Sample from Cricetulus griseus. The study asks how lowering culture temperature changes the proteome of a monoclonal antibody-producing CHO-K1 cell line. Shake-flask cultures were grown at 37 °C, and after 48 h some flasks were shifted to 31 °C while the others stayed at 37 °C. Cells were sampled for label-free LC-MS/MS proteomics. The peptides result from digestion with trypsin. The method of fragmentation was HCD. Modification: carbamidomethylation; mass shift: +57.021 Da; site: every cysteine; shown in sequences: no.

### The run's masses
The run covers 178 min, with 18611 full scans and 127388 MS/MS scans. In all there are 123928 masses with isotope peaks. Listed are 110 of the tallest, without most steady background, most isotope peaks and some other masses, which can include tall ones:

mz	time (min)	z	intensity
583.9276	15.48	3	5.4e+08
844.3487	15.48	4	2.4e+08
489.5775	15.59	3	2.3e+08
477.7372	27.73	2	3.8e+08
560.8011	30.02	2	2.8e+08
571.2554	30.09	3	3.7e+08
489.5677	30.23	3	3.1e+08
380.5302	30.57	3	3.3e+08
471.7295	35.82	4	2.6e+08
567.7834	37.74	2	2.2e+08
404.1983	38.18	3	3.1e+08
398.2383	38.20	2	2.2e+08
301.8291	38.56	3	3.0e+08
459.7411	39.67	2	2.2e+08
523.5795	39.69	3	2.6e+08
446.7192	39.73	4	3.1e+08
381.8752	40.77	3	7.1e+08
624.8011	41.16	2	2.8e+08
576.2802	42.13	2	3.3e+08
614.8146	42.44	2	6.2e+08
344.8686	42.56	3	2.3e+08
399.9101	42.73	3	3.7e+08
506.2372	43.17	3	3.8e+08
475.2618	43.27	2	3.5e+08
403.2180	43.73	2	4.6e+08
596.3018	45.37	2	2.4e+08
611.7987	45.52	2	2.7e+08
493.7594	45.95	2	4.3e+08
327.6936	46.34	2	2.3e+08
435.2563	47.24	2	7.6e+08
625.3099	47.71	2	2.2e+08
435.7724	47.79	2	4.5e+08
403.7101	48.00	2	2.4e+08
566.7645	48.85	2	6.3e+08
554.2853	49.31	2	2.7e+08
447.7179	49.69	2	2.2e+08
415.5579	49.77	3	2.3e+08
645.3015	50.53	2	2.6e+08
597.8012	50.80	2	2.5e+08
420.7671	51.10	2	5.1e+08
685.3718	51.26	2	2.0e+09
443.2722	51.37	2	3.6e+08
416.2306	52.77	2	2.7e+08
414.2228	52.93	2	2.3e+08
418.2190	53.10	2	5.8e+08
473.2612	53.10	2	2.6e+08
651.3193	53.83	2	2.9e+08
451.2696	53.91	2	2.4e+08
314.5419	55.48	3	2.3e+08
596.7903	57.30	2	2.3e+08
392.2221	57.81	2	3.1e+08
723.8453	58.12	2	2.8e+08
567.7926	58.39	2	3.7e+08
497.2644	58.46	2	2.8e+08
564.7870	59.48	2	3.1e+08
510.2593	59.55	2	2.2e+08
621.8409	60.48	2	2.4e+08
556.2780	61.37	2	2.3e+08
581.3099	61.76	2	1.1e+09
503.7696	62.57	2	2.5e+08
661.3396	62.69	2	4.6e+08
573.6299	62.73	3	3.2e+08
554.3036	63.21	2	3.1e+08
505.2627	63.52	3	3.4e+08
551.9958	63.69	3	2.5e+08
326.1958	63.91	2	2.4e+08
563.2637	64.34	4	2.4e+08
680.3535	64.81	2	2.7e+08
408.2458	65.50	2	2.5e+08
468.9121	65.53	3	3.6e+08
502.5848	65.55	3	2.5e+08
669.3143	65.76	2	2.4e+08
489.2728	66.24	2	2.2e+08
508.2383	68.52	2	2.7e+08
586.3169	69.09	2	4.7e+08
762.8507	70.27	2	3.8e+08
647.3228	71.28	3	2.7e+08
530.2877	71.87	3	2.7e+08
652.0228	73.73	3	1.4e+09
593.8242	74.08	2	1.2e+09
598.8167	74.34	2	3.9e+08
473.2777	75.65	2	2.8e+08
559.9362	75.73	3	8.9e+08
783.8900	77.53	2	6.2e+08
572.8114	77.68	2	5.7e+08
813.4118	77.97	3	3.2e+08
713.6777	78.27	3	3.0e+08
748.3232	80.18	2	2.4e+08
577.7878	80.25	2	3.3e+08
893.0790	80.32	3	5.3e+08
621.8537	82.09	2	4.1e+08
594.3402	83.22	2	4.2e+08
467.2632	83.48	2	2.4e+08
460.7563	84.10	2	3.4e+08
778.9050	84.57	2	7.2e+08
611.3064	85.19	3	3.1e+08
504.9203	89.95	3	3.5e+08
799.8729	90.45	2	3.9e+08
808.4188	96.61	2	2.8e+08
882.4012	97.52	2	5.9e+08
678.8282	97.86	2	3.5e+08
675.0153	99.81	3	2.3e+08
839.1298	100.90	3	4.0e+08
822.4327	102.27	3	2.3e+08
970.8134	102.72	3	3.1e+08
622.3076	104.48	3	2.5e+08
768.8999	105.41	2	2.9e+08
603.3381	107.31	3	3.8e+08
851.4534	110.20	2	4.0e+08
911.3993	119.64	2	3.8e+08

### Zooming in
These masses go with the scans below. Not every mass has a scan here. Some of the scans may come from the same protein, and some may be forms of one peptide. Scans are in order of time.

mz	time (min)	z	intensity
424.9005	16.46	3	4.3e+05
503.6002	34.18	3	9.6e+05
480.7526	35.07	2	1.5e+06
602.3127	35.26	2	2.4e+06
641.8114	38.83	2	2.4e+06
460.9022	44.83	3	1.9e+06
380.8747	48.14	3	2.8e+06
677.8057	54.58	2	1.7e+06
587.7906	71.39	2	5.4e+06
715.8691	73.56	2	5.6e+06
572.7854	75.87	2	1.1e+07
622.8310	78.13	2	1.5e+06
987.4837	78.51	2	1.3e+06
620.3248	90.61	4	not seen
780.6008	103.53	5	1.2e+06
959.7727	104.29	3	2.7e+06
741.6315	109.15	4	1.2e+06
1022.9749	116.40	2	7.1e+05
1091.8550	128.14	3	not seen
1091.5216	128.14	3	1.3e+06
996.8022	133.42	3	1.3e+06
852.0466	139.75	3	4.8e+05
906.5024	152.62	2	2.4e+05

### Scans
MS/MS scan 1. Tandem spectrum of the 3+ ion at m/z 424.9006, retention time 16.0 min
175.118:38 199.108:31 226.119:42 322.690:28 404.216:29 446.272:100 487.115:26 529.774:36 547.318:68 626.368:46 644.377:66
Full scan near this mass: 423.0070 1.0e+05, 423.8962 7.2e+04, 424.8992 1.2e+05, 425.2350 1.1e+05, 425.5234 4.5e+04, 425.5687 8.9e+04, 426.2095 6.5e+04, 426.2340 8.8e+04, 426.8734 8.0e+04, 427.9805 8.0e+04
Annotation:
ion	m/z
y1	175.118
internal TP	199.108
y6++	322.690
y4	446.272
y5	547.318
y6-H2O	626.368
y6	644.377
Assignment: TNKPSTPTTAVR
Est. probability: 90%
Could also be: none
Source protein: Spastin (Spast, A0A9J7JY99)

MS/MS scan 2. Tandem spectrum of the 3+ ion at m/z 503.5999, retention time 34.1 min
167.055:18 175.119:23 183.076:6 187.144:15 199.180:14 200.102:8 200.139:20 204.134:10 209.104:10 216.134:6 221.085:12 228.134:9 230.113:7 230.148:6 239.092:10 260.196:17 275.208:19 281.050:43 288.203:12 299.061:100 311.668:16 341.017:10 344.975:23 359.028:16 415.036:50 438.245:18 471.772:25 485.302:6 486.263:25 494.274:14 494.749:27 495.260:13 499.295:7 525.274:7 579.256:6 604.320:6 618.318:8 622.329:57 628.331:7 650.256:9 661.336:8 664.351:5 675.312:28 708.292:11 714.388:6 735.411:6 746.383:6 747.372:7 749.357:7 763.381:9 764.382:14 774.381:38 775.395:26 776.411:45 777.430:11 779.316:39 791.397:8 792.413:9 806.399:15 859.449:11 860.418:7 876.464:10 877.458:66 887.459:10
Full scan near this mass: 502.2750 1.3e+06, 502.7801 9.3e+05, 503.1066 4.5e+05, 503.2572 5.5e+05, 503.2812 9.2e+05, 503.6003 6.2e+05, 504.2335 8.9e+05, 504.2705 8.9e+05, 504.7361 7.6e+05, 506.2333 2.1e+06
Annotation:
ion	m/z
b2	200.139
y2	204.134
y6++	311.668
y4	438.245
y5	525.274
y6-H2O	604.320
y6	622.329
b6	675.312
y7	735.411
a7	746.383
b7	774.381
b8	887.459
Assignment: KAQMSEVLPSPHGK
Est. probability: 98%
Could also be: none
Source protein: DNA topoisomerase 2-alpha (TOP2A, P41515)

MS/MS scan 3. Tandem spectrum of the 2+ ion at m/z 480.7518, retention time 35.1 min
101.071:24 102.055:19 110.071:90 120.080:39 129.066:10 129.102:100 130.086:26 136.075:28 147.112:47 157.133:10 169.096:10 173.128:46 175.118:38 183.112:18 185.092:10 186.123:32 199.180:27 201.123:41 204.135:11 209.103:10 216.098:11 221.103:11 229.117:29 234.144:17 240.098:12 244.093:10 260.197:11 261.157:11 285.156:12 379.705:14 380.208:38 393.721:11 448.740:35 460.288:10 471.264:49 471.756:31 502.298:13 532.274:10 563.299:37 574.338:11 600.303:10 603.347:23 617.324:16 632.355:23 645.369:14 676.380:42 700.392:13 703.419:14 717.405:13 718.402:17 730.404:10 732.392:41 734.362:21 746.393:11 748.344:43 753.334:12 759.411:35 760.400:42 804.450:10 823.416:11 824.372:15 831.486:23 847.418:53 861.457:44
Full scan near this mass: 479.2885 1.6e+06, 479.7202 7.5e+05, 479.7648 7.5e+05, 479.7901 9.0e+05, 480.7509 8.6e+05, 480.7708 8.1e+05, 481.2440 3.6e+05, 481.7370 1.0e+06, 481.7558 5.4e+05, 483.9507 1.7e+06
Annotation:
ion	m/z
imm E	102.055
y1-H2O	129.102
y1-NH3	130.086
y1	147.112
a2	201.123
b2	229.117
y2	260.197
y5	502.298
y6	603.347
y7	732.392
y8	847.418
Assignment: LDETGNALK
Est. probability: 99%
Could also be: none
Source protein: DNA topoisomerase 2-alpha (TOP2A, P41515)

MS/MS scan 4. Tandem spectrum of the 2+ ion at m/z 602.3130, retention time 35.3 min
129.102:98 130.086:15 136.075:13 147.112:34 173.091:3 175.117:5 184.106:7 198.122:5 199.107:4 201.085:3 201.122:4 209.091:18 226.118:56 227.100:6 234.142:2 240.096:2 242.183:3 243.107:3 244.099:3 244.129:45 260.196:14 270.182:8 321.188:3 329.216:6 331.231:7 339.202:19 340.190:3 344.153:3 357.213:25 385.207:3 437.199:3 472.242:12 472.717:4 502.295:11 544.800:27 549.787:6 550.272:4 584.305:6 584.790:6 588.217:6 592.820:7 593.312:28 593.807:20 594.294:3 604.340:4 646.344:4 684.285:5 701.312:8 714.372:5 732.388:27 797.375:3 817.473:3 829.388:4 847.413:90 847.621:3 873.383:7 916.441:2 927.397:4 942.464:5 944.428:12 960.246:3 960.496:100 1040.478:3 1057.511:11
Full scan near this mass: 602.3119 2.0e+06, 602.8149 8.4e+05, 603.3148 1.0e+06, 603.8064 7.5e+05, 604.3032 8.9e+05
Compared with scan 3, this peptide measures about 243.12 Da heavier. Recurring here: that scan's y1, y2, y5, y7 and y8. Moved by the same mass: that scan's b2 to 472.242 (b4 here).
Annotation:
ion	m/z
y1-H2O	129.102
y1-NH3	130.086
y1	147.112
b2-H2O	226.118
b2-NH3	227.100
internal GNA	243.107
b2	244.129
y2	260.196
a3	329.216
y3	331.231
b3-H2O	339.202
b3-NH3	340.190
internal TGNA	344.153
b3	357.213
b8++	437.199
b4	472.242
b9++	472.717
y5	502.295
y10++	544.800
prec-H2O++	593.312
prec-NH3++	593.807
y7-H2O	714.372
y7	732.388
y8	847.413
b8	873.383
b9-NH3	927.397
b9	944.428
y9	960.496
b10-NH3	1040.478
b10	1057.511
Assignment: DKLDETGNALK
Est. probability: 99%
Could also be: none
Source protein: DNA topoisomerase 2-alpha (TOP2A, P41515)

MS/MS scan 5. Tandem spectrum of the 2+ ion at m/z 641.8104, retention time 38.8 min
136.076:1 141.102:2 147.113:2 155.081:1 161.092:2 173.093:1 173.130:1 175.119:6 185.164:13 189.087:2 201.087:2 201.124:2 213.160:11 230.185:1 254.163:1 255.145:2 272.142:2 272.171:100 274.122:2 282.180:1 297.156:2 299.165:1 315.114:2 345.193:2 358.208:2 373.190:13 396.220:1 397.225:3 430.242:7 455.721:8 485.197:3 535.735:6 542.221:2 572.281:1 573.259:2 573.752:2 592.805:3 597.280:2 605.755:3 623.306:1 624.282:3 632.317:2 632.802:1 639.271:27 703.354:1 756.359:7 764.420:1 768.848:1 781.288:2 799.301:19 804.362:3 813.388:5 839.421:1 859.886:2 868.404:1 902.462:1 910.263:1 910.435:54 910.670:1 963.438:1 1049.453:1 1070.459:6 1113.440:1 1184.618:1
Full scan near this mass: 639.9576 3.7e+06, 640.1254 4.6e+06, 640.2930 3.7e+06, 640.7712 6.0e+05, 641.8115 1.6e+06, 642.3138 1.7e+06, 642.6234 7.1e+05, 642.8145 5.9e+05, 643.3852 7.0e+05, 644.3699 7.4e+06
Annotation:
ion	m/z
internal PG	155.081
y1	175.119
a2	185.164
b2	213.160
y2-H2O	254.163
y2-NH3	255.145
y2	272.171
internal LC	274.122
internal CPG	315.114
a3	345.193
b3	373.190
y9++	455.721
internal PSQGD	485.197
y10++	535.735
y5	572.281
prec-H2O++	632.802
y7	756.359
y8	813.388
b8	839.421
y9	910.435
y10	1070.459
Assignment: VLCPGPSQGDPR
Est. probability: 99%
Could also be: none
Source protein: Protein-lysine N-trimethyltransferase SMYD5 (H671_8g19531, G3HYB5)

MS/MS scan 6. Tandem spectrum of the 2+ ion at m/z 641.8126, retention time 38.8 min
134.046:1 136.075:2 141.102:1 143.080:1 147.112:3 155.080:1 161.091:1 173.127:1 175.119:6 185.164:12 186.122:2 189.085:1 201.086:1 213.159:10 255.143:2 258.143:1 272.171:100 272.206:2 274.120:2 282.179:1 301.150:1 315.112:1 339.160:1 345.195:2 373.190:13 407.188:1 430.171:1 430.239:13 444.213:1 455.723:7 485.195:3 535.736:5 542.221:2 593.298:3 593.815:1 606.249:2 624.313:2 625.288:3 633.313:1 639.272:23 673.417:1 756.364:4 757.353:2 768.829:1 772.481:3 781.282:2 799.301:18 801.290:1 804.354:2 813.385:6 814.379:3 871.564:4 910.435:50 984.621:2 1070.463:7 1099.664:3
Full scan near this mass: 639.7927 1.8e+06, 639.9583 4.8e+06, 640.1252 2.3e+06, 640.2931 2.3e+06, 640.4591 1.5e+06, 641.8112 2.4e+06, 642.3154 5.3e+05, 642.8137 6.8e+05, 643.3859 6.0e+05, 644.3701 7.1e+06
The same precursor as scan 5 and at about the same time. The peaks in common include that scan's y1, y2, y7, y8, y9, y9++, y10 and y10++.
Annotation:
ion	m/z
internal PG	155.080
y1	175.119
a2	185.164
b2	213.159
y2-NH3	255.143
y2	272.171
internal LC	274.120
internal CPG	315.112
a3	345.195
b3	373.190
y8++	407.188
y4	444.213
y9++	455.723
internal PSQGD	485.195
y10++	535.736
b6	624.313
y7	756.364
y8	813.385
y9	910.435
y10	1070.463
Assignment: VLCPGPSQGDPR
Est. probability: 99%
Could also be: none
Source protein: Protein-lysine N-trimethyltransferase SMYD5 (H671_8g19531, G3HYB5)

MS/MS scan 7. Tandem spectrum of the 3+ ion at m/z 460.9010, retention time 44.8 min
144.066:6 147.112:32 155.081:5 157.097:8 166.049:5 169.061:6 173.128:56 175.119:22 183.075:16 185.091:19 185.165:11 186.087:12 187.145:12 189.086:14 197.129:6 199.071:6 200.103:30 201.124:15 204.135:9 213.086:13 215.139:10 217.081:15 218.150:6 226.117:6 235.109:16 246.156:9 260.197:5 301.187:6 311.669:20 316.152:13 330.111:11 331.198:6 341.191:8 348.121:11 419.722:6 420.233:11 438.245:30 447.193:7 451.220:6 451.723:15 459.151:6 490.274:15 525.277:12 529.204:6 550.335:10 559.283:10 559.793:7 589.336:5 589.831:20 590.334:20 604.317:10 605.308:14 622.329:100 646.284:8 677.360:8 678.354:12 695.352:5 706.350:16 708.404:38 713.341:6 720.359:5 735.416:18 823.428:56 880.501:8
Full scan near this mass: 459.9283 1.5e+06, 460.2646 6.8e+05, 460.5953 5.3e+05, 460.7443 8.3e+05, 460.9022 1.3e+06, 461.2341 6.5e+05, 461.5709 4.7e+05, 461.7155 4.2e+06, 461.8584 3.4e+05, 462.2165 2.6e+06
Against scan 2, this peptide measures about 128.10 Da lighter. Recurring here: that scan's y2, y4, y5, y6, y6++ and y7. Shifted by that mass: that scan's b7 to 646.284 (b6 here).
Annotation:
ion	m/z
y1	147.112
b2-NH3	183.075
b2	200.103
y2	204.135
y6++	311.669
internal SEV	316.152
internal MSE-H2O	330.111
y3	341.191
internal MSE	348.121
y4-H2O	420.233
y4	438.245
internal MSEV	447.193
y5	525.277
b5-H2O	529.204
y6-H2O	604.317
y6-NH3	605.308
y6	622.329
b6	646.284
y7	735.416
Assignment: AQMSEVLPSPHGK
Est. probability: 99%
Could also be: none
Source protein: DNA topoisomerase 2-alpha (TOP2A, P41515)

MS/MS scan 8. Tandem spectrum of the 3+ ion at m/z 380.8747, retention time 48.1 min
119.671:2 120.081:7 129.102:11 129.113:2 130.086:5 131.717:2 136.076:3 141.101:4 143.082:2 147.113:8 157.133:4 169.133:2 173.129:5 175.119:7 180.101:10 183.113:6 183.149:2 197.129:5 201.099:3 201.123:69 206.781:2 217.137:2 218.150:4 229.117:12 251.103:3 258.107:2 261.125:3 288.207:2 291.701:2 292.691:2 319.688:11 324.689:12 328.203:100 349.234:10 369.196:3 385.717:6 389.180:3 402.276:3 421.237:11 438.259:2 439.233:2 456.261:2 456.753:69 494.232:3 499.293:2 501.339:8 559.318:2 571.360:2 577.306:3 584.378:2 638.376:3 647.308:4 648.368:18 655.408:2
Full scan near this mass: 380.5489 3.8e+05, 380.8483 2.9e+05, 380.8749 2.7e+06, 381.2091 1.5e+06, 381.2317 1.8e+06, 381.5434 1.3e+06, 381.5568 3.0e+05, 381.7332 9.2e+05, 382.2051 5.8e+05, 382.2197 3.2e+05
Annotation:
ion	m/z
imm R	129.113
internal AA	143.082
y1	175.119
a2	201.123
b2	229.117
internal AAD	258.107
y5-NH3++	319.688
y5++	328.203
y6++	385.717
y7++	421.237
y8++	456.753
y5-NH3	638.376
Assignment: DLAADPLNRR
Est. probability: 99%
Could also be: none
Source protein: Armadillo repeat-containing protein 1 (H671_2g6541, A0A061IDX8)

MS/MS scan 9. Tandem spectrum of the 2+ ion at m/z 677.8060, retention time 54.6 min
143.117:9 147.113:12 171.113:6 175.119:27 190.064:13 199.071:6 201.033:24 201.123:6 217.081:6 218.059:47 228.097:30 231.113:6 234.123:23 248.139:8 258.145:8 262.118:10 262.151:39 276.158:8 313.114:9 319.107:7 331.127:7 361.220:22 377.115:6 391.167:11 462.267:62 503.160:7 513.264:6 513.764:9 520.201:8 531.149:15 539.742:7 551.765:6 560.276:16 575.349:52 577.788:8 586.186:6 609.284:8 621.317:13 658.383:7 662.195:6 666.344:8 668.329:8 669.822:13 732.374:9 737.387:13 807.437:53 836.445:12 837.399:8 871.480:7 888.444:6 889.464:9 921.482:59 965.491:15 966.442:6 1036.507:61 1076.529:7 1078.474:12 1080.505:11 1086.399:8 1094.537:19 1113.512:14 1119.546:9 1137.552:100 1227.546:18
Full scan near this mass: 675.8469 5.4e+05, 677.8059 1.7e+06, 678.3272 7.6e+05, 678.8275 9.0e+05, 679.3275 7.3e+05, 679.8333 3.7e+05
Annotation:
ion	m/z
y1	175.119
a2	190.064
internal TD-H2O	199.071
internal TV	201.123
internal TD	217.081
b2	218.059
y2	262.151
internal TDN-H2O	313.114
b3	319.107
internal TDN	331.127
y3	361.220
internal CTD	377.115
y4	462.267
b5-NH3	531.149
y10-H2O++	560.276
y5	575.349
y6-H2O	658.383
b6-NH3	662.195
y7	807.437
y8	921.482
y9	1036.507
y10-H2O	1119.546
y10	1137.552
Assignment: GCTDNMTLTVSR
Est. probability: 99%
Could also be: none
Source protein: PDZ and LIM domain 1 (elfin) (Pdlim1, G3HXY1)
Likely interfering peptide: NFEEVAFDEKK [z=2] - y1 147.113, b2 262.118, b4 520.201, y5 666.344, y6 737.387, y7 836.445, y8 965.491, y9 1094.537

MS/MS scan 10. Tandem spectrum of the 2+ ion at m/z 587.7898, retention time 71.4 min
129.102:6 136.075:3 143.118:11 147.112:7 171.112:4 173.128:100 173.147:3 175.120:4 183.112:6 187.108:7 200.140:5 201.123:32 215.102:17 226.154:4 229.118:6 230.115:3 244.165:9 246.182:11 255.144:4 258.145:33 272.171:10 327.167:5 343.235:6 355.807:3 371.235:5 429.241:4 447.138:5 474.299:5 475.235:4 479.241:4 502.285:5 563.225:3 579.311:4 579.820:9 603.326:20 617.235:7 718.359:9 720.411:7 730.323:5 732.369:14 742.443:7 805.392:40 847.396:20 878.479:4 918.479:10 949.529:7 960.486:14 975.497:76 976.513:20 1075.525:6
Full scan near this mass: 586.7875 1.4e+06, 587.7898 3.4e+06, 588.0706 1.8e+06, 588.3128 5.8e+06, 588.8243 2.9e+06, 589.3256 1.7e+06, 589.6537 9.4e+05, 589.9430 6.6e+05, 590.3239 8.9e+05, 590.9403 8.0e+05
Annotation:
ion	m/z
y1	175.120
a2	187.108
b2	215.102
y2-NH3	255.144
y2	272.171
y3	371.235
y4	502.285
y5	603.326
y6	732.369
y7	847.396
y8	960.486
y9	1075.525
Assignment: VDLDETMVPR
Est. probability: 99%
Could also be: none
Source protein: DNA topoisomerase 2-alpha (TOP2A, P41515)
Likely interfering peptide: SLGLSDEDIVK [z=2] - y1 147.112, b2 201.123, y2 246.182, b3 258.145, y6 718.359, y7 805.392, y8 918.479, y9 975.497

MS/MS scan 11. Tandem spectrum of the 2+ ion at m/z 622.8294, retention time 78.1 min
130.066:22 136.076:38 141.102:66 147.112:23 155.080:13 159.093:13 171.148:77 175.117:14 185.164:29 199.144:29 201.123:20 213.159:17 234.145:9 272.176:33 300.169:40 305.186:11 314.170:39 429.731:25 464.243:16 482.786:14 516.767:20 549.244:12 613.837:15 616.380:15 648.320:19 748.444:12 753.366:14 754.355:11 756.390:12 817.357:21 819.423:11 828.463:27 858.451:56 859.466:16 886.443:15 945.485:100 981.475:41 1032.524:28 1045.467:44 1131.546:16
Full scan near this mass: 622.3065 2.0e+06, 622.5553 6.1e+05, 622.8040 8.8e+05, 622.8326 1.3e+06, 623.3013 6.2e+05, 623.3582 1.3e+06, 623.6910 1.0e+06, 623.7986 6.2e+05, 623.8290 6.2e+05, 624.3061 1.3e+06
Annotation:
ion	m/z
y1	147.112
imm W	159.093
a2	272.176
b2	300.169
y8++	429.731
y9-H2O++	464.243
y5	549.244
y6	648.320
y8	858.451
y9	945.485
Assignment: IWSPLVSEEGK
Est. probability: 99%
Could also be: none
Source protein: PDZ and LIM domain 1 (elfin) (Pdlim1, G3HXY1)

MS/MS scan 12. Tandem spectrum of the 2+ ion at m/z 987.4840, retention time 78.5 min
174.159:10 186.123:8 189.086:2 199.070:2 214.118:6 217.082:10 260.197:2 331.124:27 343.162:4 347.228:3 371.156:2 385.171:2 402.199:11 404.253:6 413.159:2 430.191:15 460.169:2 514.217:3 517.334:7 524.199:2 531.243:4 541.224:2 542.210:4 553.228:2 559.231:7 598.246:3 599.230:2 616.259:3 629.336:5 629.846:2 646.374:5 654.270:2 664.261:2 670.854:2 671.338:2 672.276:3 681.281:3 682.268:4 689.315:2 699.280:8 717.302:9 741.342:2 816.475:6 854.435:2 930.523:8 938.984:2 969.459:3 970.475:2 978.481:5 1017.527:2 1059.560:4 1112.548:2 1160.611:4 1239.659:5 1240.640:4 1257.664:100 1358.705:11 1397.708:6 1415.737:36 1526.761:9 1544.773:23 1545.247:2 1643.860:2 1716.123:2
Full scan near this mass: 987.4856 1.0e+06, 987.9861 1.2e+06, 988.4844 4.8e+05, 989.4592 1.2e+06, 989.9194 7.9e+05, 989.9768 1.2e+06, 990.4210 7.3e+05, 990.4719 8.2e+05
Annotation:
ion	m/z
internal NV-CO	186.123
a2	189.086
b2-H2O	199.070
internal NV	214.118
b2	217.082
y2	260.197
b3	331.124
internal ENV	343.162
y3	347.228
internal EGTP	385.171
a4	402.199
y4	404.253
b4	430.191
y5	517.334
a5	531.243
b5-H2O	541.224
b5-NH3	542.210
b5	559.231
b6-H2O	598.246
b6-NH3	599.230
b6	616.259
y12++	629.336
y6	646.374
y13-H2O++	670.854
y13-NH3++	671.338
b7	717.302
y8	816.475
y9	930.523
prec-H2O++	978.481
y10	1059.560
y11	1160.611
y12-H2O	1239.659
y12-NH3	1240.640
y12	1257.664
y13	1358.705
y14-H2O	1397.708
y14	1415.737
y15-H2O	1526.761
y15	1544.773
y16	1643.860
Assignment: SENVEGTPTENGLELGSLK
Est. probability: 99%
Could also be: none
Source protein: DNA topoisomerase 2-alpha (TOP2A, P41515)

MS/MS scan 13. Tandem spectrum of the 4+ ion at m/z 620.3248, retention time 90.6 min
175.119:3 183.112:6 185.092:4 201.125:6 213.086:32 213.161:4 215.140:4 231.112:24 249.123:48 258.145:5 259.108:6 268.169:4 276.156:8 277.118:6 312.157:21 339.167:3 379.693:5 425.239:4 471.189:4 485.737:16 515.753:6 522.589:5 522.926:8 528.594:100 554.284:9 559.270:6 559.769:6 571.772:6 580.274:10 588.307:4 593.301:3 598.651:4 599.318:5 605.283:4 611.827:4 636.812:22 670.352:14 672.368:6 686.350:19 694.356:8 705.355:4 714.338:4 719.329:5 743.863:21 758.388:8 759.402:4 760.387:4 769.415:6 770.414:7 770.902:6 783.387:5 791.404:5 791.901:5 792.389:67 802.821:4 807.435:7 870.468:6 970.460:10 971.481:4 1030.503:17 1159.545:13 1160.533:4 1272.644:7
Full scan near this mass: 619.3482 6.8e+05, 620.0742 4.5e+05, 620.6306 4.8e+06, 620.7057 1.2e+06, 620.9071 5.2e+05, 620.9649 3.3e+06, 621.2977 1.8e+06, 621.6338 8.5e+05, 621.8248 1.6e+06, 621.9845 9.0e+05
Annotation: no assignments
Assignment: no peptide assigned
A peptide near this m/z would explain some peaks: EFPDVLECTVSHAVEK [z=3] - y2 276.156, b2 277.118, y6 670.352, y7 769.415, y8 870.468, y9 1030.503, y10 1159.545

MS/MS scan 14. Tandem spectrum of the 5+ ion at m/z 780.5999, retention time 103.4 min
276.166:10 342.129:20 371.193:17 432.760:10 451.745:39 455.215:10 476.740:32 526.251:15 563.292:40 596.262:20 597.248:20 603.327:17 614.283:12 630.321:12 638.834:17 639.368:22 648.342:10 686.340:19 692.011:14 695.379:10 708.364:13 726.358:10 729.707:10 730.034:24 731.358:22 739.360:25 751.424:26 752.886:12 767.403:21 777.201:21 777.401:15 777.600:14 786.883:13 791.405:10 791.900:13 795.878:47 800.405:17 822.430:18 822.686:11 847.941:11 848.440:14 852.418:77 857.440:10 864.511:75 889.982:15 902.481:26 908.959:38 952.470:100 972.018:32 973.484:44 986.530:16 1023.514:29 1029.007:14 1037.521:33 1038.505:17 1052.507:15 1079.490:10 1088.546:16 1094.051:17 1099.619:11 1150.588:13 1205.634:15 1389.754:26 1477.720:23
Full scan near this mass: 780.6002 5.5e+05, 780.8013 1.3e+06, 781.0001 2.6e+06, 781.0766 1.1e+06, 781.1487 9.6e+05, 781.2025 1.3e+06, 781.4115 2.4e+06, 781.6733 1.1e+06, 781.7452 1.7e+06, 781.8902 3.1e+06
Annotation:
ion	m/z
b3	371.193
y8++	451.745
y5	563.292
b5-H2O	596.262
b5-NH3	597.248
b5	614.283
y12++	630.321
y19+++	692.011
y20+++	729.707
y14++	731.358
y21+++	767.403
prec-NH3^5	777.201
prec-NH3^5 M+1	777.401
prec-NH3^5 M+2	777.600
y15-H2O++	786.883
b14-H2O++	791.405
b14-NH3++	791.900
y15++	795.878
b14++	800.405
b15-H2O++	847.941
b15-NH3++	848.440
y16++	852.418
y8	902.481
y17++	908.959
y18++	973.484
y19-NH3++	1029.007
y19++	1037.521
y20++	1094.051
y21++	1150.588
Assignment: QELNEPPKQSTSFLLLQEILESDGKGDPNKPSGFR
Est. probability: 90%
Could also be: none
Source protein: PDZ and LIM domain 1 (elfin) (Pdlim1, G3HXY1)
Likely interfering peptide: GRPVPMLIPDELAPTYSLDTR [z=3] - y2 276.166, b7 751.424, b8 864.511, y8 952.470, y9 1023.514, b11 1205.634, b13 1389.754, y13 1477.720

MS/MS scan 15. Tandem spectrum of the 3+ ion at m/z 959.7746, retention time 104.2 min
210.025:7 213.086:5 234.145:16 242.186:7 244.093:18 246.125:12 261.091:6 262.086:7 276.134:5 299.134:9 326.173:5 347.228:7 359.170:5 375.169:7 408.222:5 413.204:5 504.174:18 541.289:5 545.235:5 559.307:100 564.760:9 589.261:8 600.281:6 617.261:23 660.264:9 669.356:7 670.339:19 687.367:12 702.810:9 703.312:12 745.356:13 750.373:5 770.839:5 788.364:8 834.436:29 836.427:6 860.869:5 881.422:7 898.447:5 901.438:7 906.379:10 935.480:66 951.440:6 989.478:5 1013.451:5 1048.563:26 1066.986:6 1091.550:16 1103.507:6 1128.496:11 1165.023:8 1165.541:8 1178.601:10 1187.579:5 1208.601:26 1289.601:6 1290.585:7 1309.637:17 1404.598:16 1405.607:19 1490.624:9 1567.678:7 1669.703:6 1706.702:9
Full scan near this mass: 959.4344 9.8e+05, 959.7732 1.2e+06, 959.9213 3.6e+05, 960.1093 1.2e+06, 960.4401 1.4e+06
Annotation:
ion	m/z
internal PD	213.086
y2	234.145
internal LK	242.186
b3	244.093
internal ME	261.091
internal TC	262.086
internal FQ	276.134
internal PDL	326.173
y3	347.228
internal PFN	359.170
internal TCI	375.169
internal PDLS	413.204
b5	504.174
y5-H2O	541.289
internal PFNGE	545.235
y5	559.307
a6	589.261
b6	617.261
internal PFNGED	660.264
y6-H2O	669.356
y6-NH3	670.339
y6	687.367
b13++	702.810
b13++ M+1	703.312
b7	745.356
y7	834.436
b16-NH3++	906.379
y8	935.480
b9	989.478
y9	1048.563
b10	1103.507
y10	1208.601
b12	1289.601
y11	1309.637
b13	1404.598
b13 M+1	1405.607
b14	1567.678
Assignment: AGDMELKPFNGEDYTCITFQPDLSK via the M+1 peak
Est. probability: 80%
Could also be: AGDMELKPFN[Deamidated]GEDYTCITFQPDLSK - 5%
Source protein: DNA topoisomerase 2-alpha (TOP2A, P41515)

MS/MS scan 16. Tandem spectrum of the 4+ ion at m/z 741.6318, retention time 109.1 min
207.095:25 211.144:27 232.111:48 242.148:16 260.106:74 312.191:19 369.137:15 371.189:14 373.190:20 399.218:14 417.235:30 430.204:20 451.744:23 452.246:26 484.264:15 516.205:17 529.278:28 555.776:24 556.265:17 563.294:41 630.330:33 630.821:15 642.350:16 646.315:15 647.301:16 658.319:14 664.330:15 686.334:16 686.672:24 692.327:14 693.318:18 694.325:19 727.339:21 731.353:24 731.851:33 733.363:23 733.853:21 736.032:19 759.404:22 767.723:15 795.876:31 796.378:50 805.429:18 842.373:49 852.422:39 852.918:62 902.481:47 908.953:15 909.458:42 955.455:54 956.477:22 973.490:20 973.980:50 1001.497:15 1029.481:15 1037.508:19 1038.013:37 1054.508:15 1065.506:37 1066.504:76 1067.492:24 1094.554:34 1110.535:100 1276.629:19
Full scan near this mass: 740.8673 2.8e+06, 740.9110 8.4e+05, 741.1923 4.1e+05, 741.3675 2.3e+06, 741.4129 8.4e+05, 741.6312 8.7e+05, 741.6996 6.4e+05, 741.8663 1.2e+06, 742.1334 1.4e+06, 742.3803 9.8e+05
Compared with scan 14, this peptide measures about 935.47 Da lighter. The peaks in common include that scan's y8++, y12++, y14++, y15++, y16++, y17++, y18++ and y19++.
Annotation:
ion	m/z
internal LQE	371.189
y8++	451.744
y8++ M+1	452.246
y5	563.294
y12++	630.330
b6-H2O	646.315
b6-NH3	647.301
b6	664.330
y14++	731.353
y14++ M+1	731.851
b7-H2O	759.404
y15++	795.876
y15++ M+1	796.378
y7	805.429
y16++	852.422
y16++ M+1	852.918
y8	902.481
y17++	908.953
y18++	973.490
y19++	1037.508
y19++ M+1	1038.013
Assignment: QSTSFLLLQEILESDGKGDPNKPSGFR
Est. probability: 90%
Could also be: none
Source protein: PDZ and LIM domain 1 (elfin) (Pdlim1, G3HXY1)

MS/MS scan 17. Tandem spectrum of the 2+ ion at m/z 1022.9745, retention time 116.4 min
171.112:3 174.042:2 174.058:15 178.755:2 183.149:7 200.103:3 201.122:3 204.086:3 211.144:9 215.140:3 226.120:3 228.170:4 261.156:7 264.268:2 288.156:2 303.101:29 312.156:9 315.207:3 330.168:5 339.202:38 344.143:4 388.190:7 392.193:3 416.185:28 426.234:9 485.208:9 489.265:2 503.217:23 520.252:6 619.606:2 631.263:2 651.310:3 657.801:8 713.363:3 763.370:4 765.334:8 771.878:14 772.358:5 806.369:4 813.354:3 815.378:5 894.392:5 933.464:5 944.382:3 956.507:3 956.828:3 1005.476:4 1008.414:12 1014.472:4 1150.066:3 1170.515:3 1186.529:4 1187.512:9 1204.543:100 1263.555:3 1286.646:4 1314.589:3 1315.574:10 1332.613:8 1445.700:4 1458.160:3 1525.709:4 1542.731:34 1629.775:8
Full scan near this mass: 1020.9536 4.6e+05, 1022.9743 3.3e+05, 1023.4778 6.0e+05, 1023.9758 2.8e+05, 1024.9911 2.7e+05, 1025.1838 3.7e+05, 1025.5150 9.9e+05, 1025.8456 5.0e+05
Annotation:
ion	m/z
b1	174.058
internal PL-CO	183.149
internal LS	201.122
internal PL	211.144
internal QP	226.120
y2	261.156
b2	303.101
internal ELS-H2O	312.156
internal ELS	330.168
internal PLQ	339.202
a3	388.190
y3	392.193
b3	416.185
internal SPLQ	426.234
b4-H2O	485.208
b4	503.217
y4	520.252
y11-H2O++	657.801
b6	713.363
y13-NH3++	763.370
y6	765.334
y13++	771.878
y14-H2O++	806.369
y14++	815.378
y7	894.392
y8	1008.414
prec-NH3++	1014.472
y10-H2O	1186.529
y10-NH3	1187.512
y10	1204.543
y11-H2O	1314.589
y11-NH3	1315.574
y11	1332.613
y12	1445.700
b13	1525.709
y13	1542.731
y14	1629.775
Assignment: [Acetyl]-MELSPLQPVNENMQMNK
Est. probability: 99%
Could also be: none
Source protein: DNA topoisomerase 2-alpha (TOP2A, P41515)

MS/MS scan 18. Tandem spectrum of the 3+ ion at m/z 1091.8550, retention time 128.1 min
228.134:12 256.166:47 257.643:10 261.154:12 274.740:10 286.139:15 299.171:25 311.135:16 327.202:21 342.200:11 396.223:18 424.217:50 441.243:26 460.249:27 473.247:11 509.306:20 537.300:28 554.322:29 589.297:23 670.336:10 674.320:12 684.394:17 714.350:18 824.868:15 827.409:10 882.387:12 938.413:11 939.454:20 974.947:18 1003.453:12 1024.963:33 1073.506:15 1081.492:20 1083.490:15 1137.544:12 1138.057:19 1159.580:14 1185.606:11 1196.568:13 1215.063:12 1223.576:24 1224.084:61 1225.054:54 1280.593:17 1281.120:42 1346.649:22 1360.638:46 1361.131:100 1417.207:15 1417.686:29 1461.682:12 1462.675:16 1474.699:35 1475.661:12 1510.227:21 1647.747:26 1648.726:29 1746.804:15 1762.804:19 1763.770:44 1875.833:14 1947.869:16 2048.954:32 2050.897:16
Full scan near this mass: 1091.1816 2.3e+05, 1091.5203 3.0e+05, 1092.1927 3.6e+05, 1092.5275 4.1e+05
Annotation: no assignments
Assignment: unassigned

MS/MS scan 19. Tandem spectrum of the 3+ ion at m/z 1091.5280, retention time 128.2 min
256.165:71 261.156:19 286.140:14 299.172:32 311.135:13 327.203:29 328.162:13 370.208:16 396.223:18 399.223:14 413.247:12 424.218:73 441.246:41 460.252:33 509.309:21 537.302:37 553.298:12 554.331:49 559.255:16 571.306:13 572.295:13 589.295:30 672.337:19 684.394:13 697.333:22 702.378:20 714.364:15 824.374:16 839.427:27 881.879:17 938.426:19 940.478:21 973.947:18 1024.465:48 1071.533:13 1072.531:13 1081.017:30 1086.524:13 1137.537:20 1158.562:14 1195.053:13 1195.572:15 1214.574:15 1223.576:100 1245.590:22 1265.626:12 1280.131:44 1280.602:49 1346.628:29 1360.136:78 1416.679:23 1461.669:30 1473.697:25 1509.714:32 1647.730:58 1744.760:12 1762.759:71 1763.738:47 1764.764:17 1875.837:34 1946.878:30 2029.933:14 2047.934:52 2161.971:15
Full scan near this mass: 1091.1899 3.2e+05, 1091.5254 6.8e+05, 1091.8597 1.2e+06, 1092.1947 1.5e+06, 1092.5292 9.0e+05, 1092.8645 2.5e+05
Annotation:
ion	m/z
b3	256.165
y2	261.156
internal IGD	286.140
internal IAN	299.172
b4	327.203
internal AIAN	370.208
internal IGDL	399.223
b5-NH3	424.218
b5	441.246
y4	460.252
b6-NH3	537.302
b6	554.331
y5	589.295
b7-NH3	697.333
y6	702.378
b7	714.364
y15++	824.374
y7	839.427
y16++	881.879
y17++	938.426
y8	940.478
y18++	973.947
y19++	1024.465
y9	1071.533
y9 M+1	1072.531
y20++	1081.017
y21++	1137.537
y10	1158.562
y22++	1195.053
y23-H2O++	1214.574
y23++	1223.576
y11	1245.590
y24++	1280.131
y12	1346.628
y25++	1360.136
y26++	1416.679
y13	1461.669
y27++	1473.697
y15	1647.730
y16-H2O	1744.760
y16	1762.759
y17	1875.837
y18	1946.878
y19-H2O	2029.933
y19	2047.934
Assignment: AAIANLCIGDLITAIDGEDTSSMTHLEAQNK
Est. probability: 99%
Could also be: none
Source protein: PDZ and LIM domain 1 (elfin) (Pdlim1, G3HXY1)

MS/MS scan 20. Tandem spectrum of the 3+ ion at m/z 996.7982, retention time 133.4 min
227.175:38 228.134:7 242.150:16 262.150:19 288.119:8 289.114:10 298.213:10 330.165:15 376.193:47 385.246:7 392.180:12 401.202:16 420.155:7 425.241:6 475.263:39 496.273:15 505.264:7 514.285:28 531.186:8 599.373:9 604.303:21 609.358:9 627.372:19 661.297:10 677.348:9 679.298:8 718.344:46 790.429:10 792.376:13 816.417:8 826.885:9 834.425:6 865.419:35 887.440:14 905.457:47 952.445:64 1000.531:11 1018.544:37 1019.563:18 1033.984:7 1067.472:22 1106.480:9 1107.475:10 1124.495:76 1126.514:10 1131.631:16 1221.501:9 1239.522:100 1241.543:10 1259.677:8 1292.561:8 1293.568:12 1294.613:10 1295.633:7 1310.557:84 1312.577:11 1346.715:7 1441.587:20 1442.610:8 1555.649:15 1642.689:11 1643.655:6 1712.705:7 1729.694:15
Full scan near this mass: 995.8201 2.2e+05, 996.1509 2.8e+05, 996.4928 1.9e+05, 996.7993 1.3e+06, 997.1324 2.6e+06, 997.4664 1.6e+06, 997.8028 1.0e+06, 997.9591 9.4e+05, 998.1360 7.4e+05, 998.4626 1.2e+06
Annotation:
ion	m/z
b2	227.175
internal LQ	242.150
y2	262.150
internal ASE	288.119
internal SSN	289.114
b3	298.213
internal SEI	330.165
y3	376.193
b4	385.246
internal IYD	392.180
internal LASE	401.202
internal SSNM	420.155
y4	475.263
b5-H2O	496.273
internal IYDI	505.264
b5	514.285
a6	599.373
y5	604.303
b6-H2O	609.358
b6	627.372
y6	718.344
b7	790.429
y7	865.419
b8-H2O	887.440
b8	905.457
y8	952.445
b9-H2O	1000.531
b9	1018.544
y9	1067.472
y10-H2O	1106.480
y10-NH3	1107.475
y10	1124.495
b10	1131.631
y11-H2O	1221.501
y11	1239.522
b11	1259.677
y12-H2O	1292.561
y23-H2O++	1293.568
y12	1310.557
b12	1346.715
y13	1441.587
y14	1555.649
y15	1642.689
y16-NH3	1712.705
y16	1729.694
Assignment: LLASEIYDILQSSNMADGDSFNEVNSR
Est. probability: 99%
Could also be: none
Source protein: Armadillo repeat-containing protein 1 (H671_2g6541, A0A061IDX8)

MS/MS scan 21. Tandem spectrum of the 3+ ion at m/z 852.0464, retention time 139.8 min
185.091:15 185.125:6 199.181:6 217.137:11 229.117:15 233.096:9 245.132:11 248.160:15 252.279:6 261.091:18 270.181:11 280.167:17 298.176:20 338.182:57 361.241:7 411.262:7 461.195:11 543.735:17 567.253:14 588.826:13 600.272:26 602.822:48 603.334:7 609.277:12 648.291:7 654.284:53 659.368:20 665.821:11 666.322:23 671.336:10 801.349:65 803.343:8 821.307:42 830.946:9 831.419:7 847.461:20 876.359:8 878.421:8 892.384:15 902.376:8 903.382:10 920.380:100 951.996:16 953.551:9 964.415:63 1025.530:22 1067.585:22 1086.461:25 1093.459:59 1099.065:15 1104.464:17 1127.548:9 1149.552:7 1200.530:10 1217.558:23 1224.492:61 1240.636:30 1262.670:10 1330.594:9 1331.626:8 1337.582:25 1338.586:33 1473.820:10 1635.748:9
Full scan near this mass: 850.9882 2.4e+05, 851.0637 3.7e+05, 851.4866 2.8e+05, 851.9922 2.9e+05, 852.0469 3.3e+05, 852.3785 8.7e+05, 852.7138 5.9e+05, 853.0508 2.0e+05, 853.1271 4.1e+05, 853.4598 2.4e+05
Annotation:
ion	m/z
internal PS	185.091
internal LM-CO	217.137
internal EV	229.117
internal ME-CO	233.096
internal LM	245.132
internal ME	261.091
internal PSI-H2O	280.167
internal PSI	298.176
y2	338.182
internal PSIL	411.262
y4	567.253
y5	654.284
y6	801.349
b7	821.307
a8	892.384
b8-H2O	902.376
b8	920.380
y7	964.415
b10-H2O	1086.461
y8	1093.459
b10	1104.464
b11	1217.558
y9	1224.492
y10	1337.582
y10 M+1	1338.586
Assignment: CPTDFAEVPSILMEYFSNDYR
Est. probability: 99%
Could also be: none
Source protein: Mitochondrial intermediate peptidase (Mipep, G3H8R2)

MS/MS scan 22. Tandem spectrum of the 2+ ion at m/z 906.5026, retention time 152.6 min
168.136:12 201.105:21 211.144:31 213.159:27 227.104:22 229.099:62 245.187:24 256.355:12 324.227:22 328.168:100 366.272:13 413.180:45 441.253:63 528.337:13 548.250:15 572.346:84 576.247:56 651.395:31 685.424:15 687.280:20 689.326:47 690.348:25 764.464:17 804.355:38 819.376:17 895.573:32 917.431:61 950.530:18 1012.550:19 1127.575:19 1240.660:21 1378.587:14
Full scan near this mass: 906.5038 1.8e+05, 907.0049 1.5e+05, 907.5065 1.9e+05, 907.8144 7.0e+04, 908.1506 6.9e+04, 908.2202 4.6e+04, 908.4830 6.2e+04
Annotation:
ion	m/z
y2	245.187
internal IPI	324.227
internal PMV	328.168
internal PEW	413.180
internal IPMV	441.253
y5	572.346
internal PEWY	576.247
y6	685.424
internal PEWYI	689.326
b6	804.355
y8	895.573
b7	917.431
b9	1127.575
b10	1240.660
Assignment: VEPEWYIPIIPMVLI
Est. probability: 90%
Could also be: none
Source protein: DNA topoisomerase 2-alpha (TOP2A, P41515)

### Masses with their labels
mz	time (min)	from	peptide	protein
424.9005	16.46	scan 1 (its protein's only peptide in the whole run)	TNKPSTPTTAVR	Spast (rests on one peptide)
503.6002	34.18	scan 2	KAQMSEVLPSPHGK	TOP2A
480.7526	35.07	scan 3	LDETGNALK	TOP2A
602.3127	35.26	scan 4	DKLDETGNALK	TOP2A
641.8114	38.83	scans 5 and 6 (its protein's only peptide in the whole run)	VLCPGPSQGDPR	Protein-lysine N-trimethyltransferase SMYD5 (G3HYB5) (rests on one peptide)
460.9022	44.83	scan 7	AQMSEVLPSPHGK	TOP2A
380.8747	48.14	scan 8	DLAADPLNRR	Armadillo repeat-containing protein 1 (A0A061IDX8)
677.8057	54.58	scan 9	GCTDNMTLTVSR	Pdlim1
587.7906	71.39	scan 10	VDLDETMVPR	TOP2A
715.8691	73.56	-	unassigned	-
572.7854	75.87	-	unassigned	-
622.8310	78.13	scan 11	IWSPLVSEEGK	Pdlim1
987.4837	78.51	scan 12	SENVEGTPTENGLELGSLK	TOP2A
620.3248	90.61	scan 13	unassigned	-
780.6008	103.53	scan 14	QELNEPPKQSTSFLLLQEILESDGKGDPNKPSGFR	Pdlim1
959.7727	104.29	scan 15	AGDMELKPFNGEDYTCITFQPDLSK via the M+1 peak (uncertain)	TOP2A
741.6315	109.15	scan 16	QSTSFLLLQEILESDGKGDPNKPSGFR	Pdlim1
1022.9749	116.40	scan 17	[Acetyl]-MELSPLQPVNENMQMNK	TOP2A
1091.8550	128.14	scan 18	unassigned	-
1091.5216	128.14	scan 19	AAIANLCIGDLITAIDGEDTSSMTHLEAQNK	Pdlim1
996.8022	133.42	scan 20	LLASEIYDILQSSNMADGDSFNEVNSR	Armadillo repeat-containing protein 1 (A0A061IDX8)
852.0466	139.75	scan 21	CPTDFAEVPSILMEYFSNDYR	Mipep
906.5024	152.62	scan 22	VEPEWYIPIIPMVLI	TOP2A

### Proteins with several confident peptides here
- Scans 2, 3, 4, 7, 10, 12, 15, 17 and 22: 9 peptides of DNA topoisomerase 2-alpha (TOP2A, P41515). These scans cover residues 1-17, 200-224, 276-286, 835-849, 1199-1212, 1236-1254 and 1495-1504 of its 1526 residues.
- Scans 8 and 20: 2 peptides of Armadillo repeat-containing protein 1 (H671_2g6541, A0A061IDX8). These scans cover residues 16-25 and 94-120 of its 296 residues.
- Scans 9, 11, 14, 16 and 19: 5 peptides of PDZ and LIM domain 1 (elfin) (Pdlim1, G3HXY1). These scans cover residues 39-69, 72-83, 88-98 and 204-238 of its 329 residues.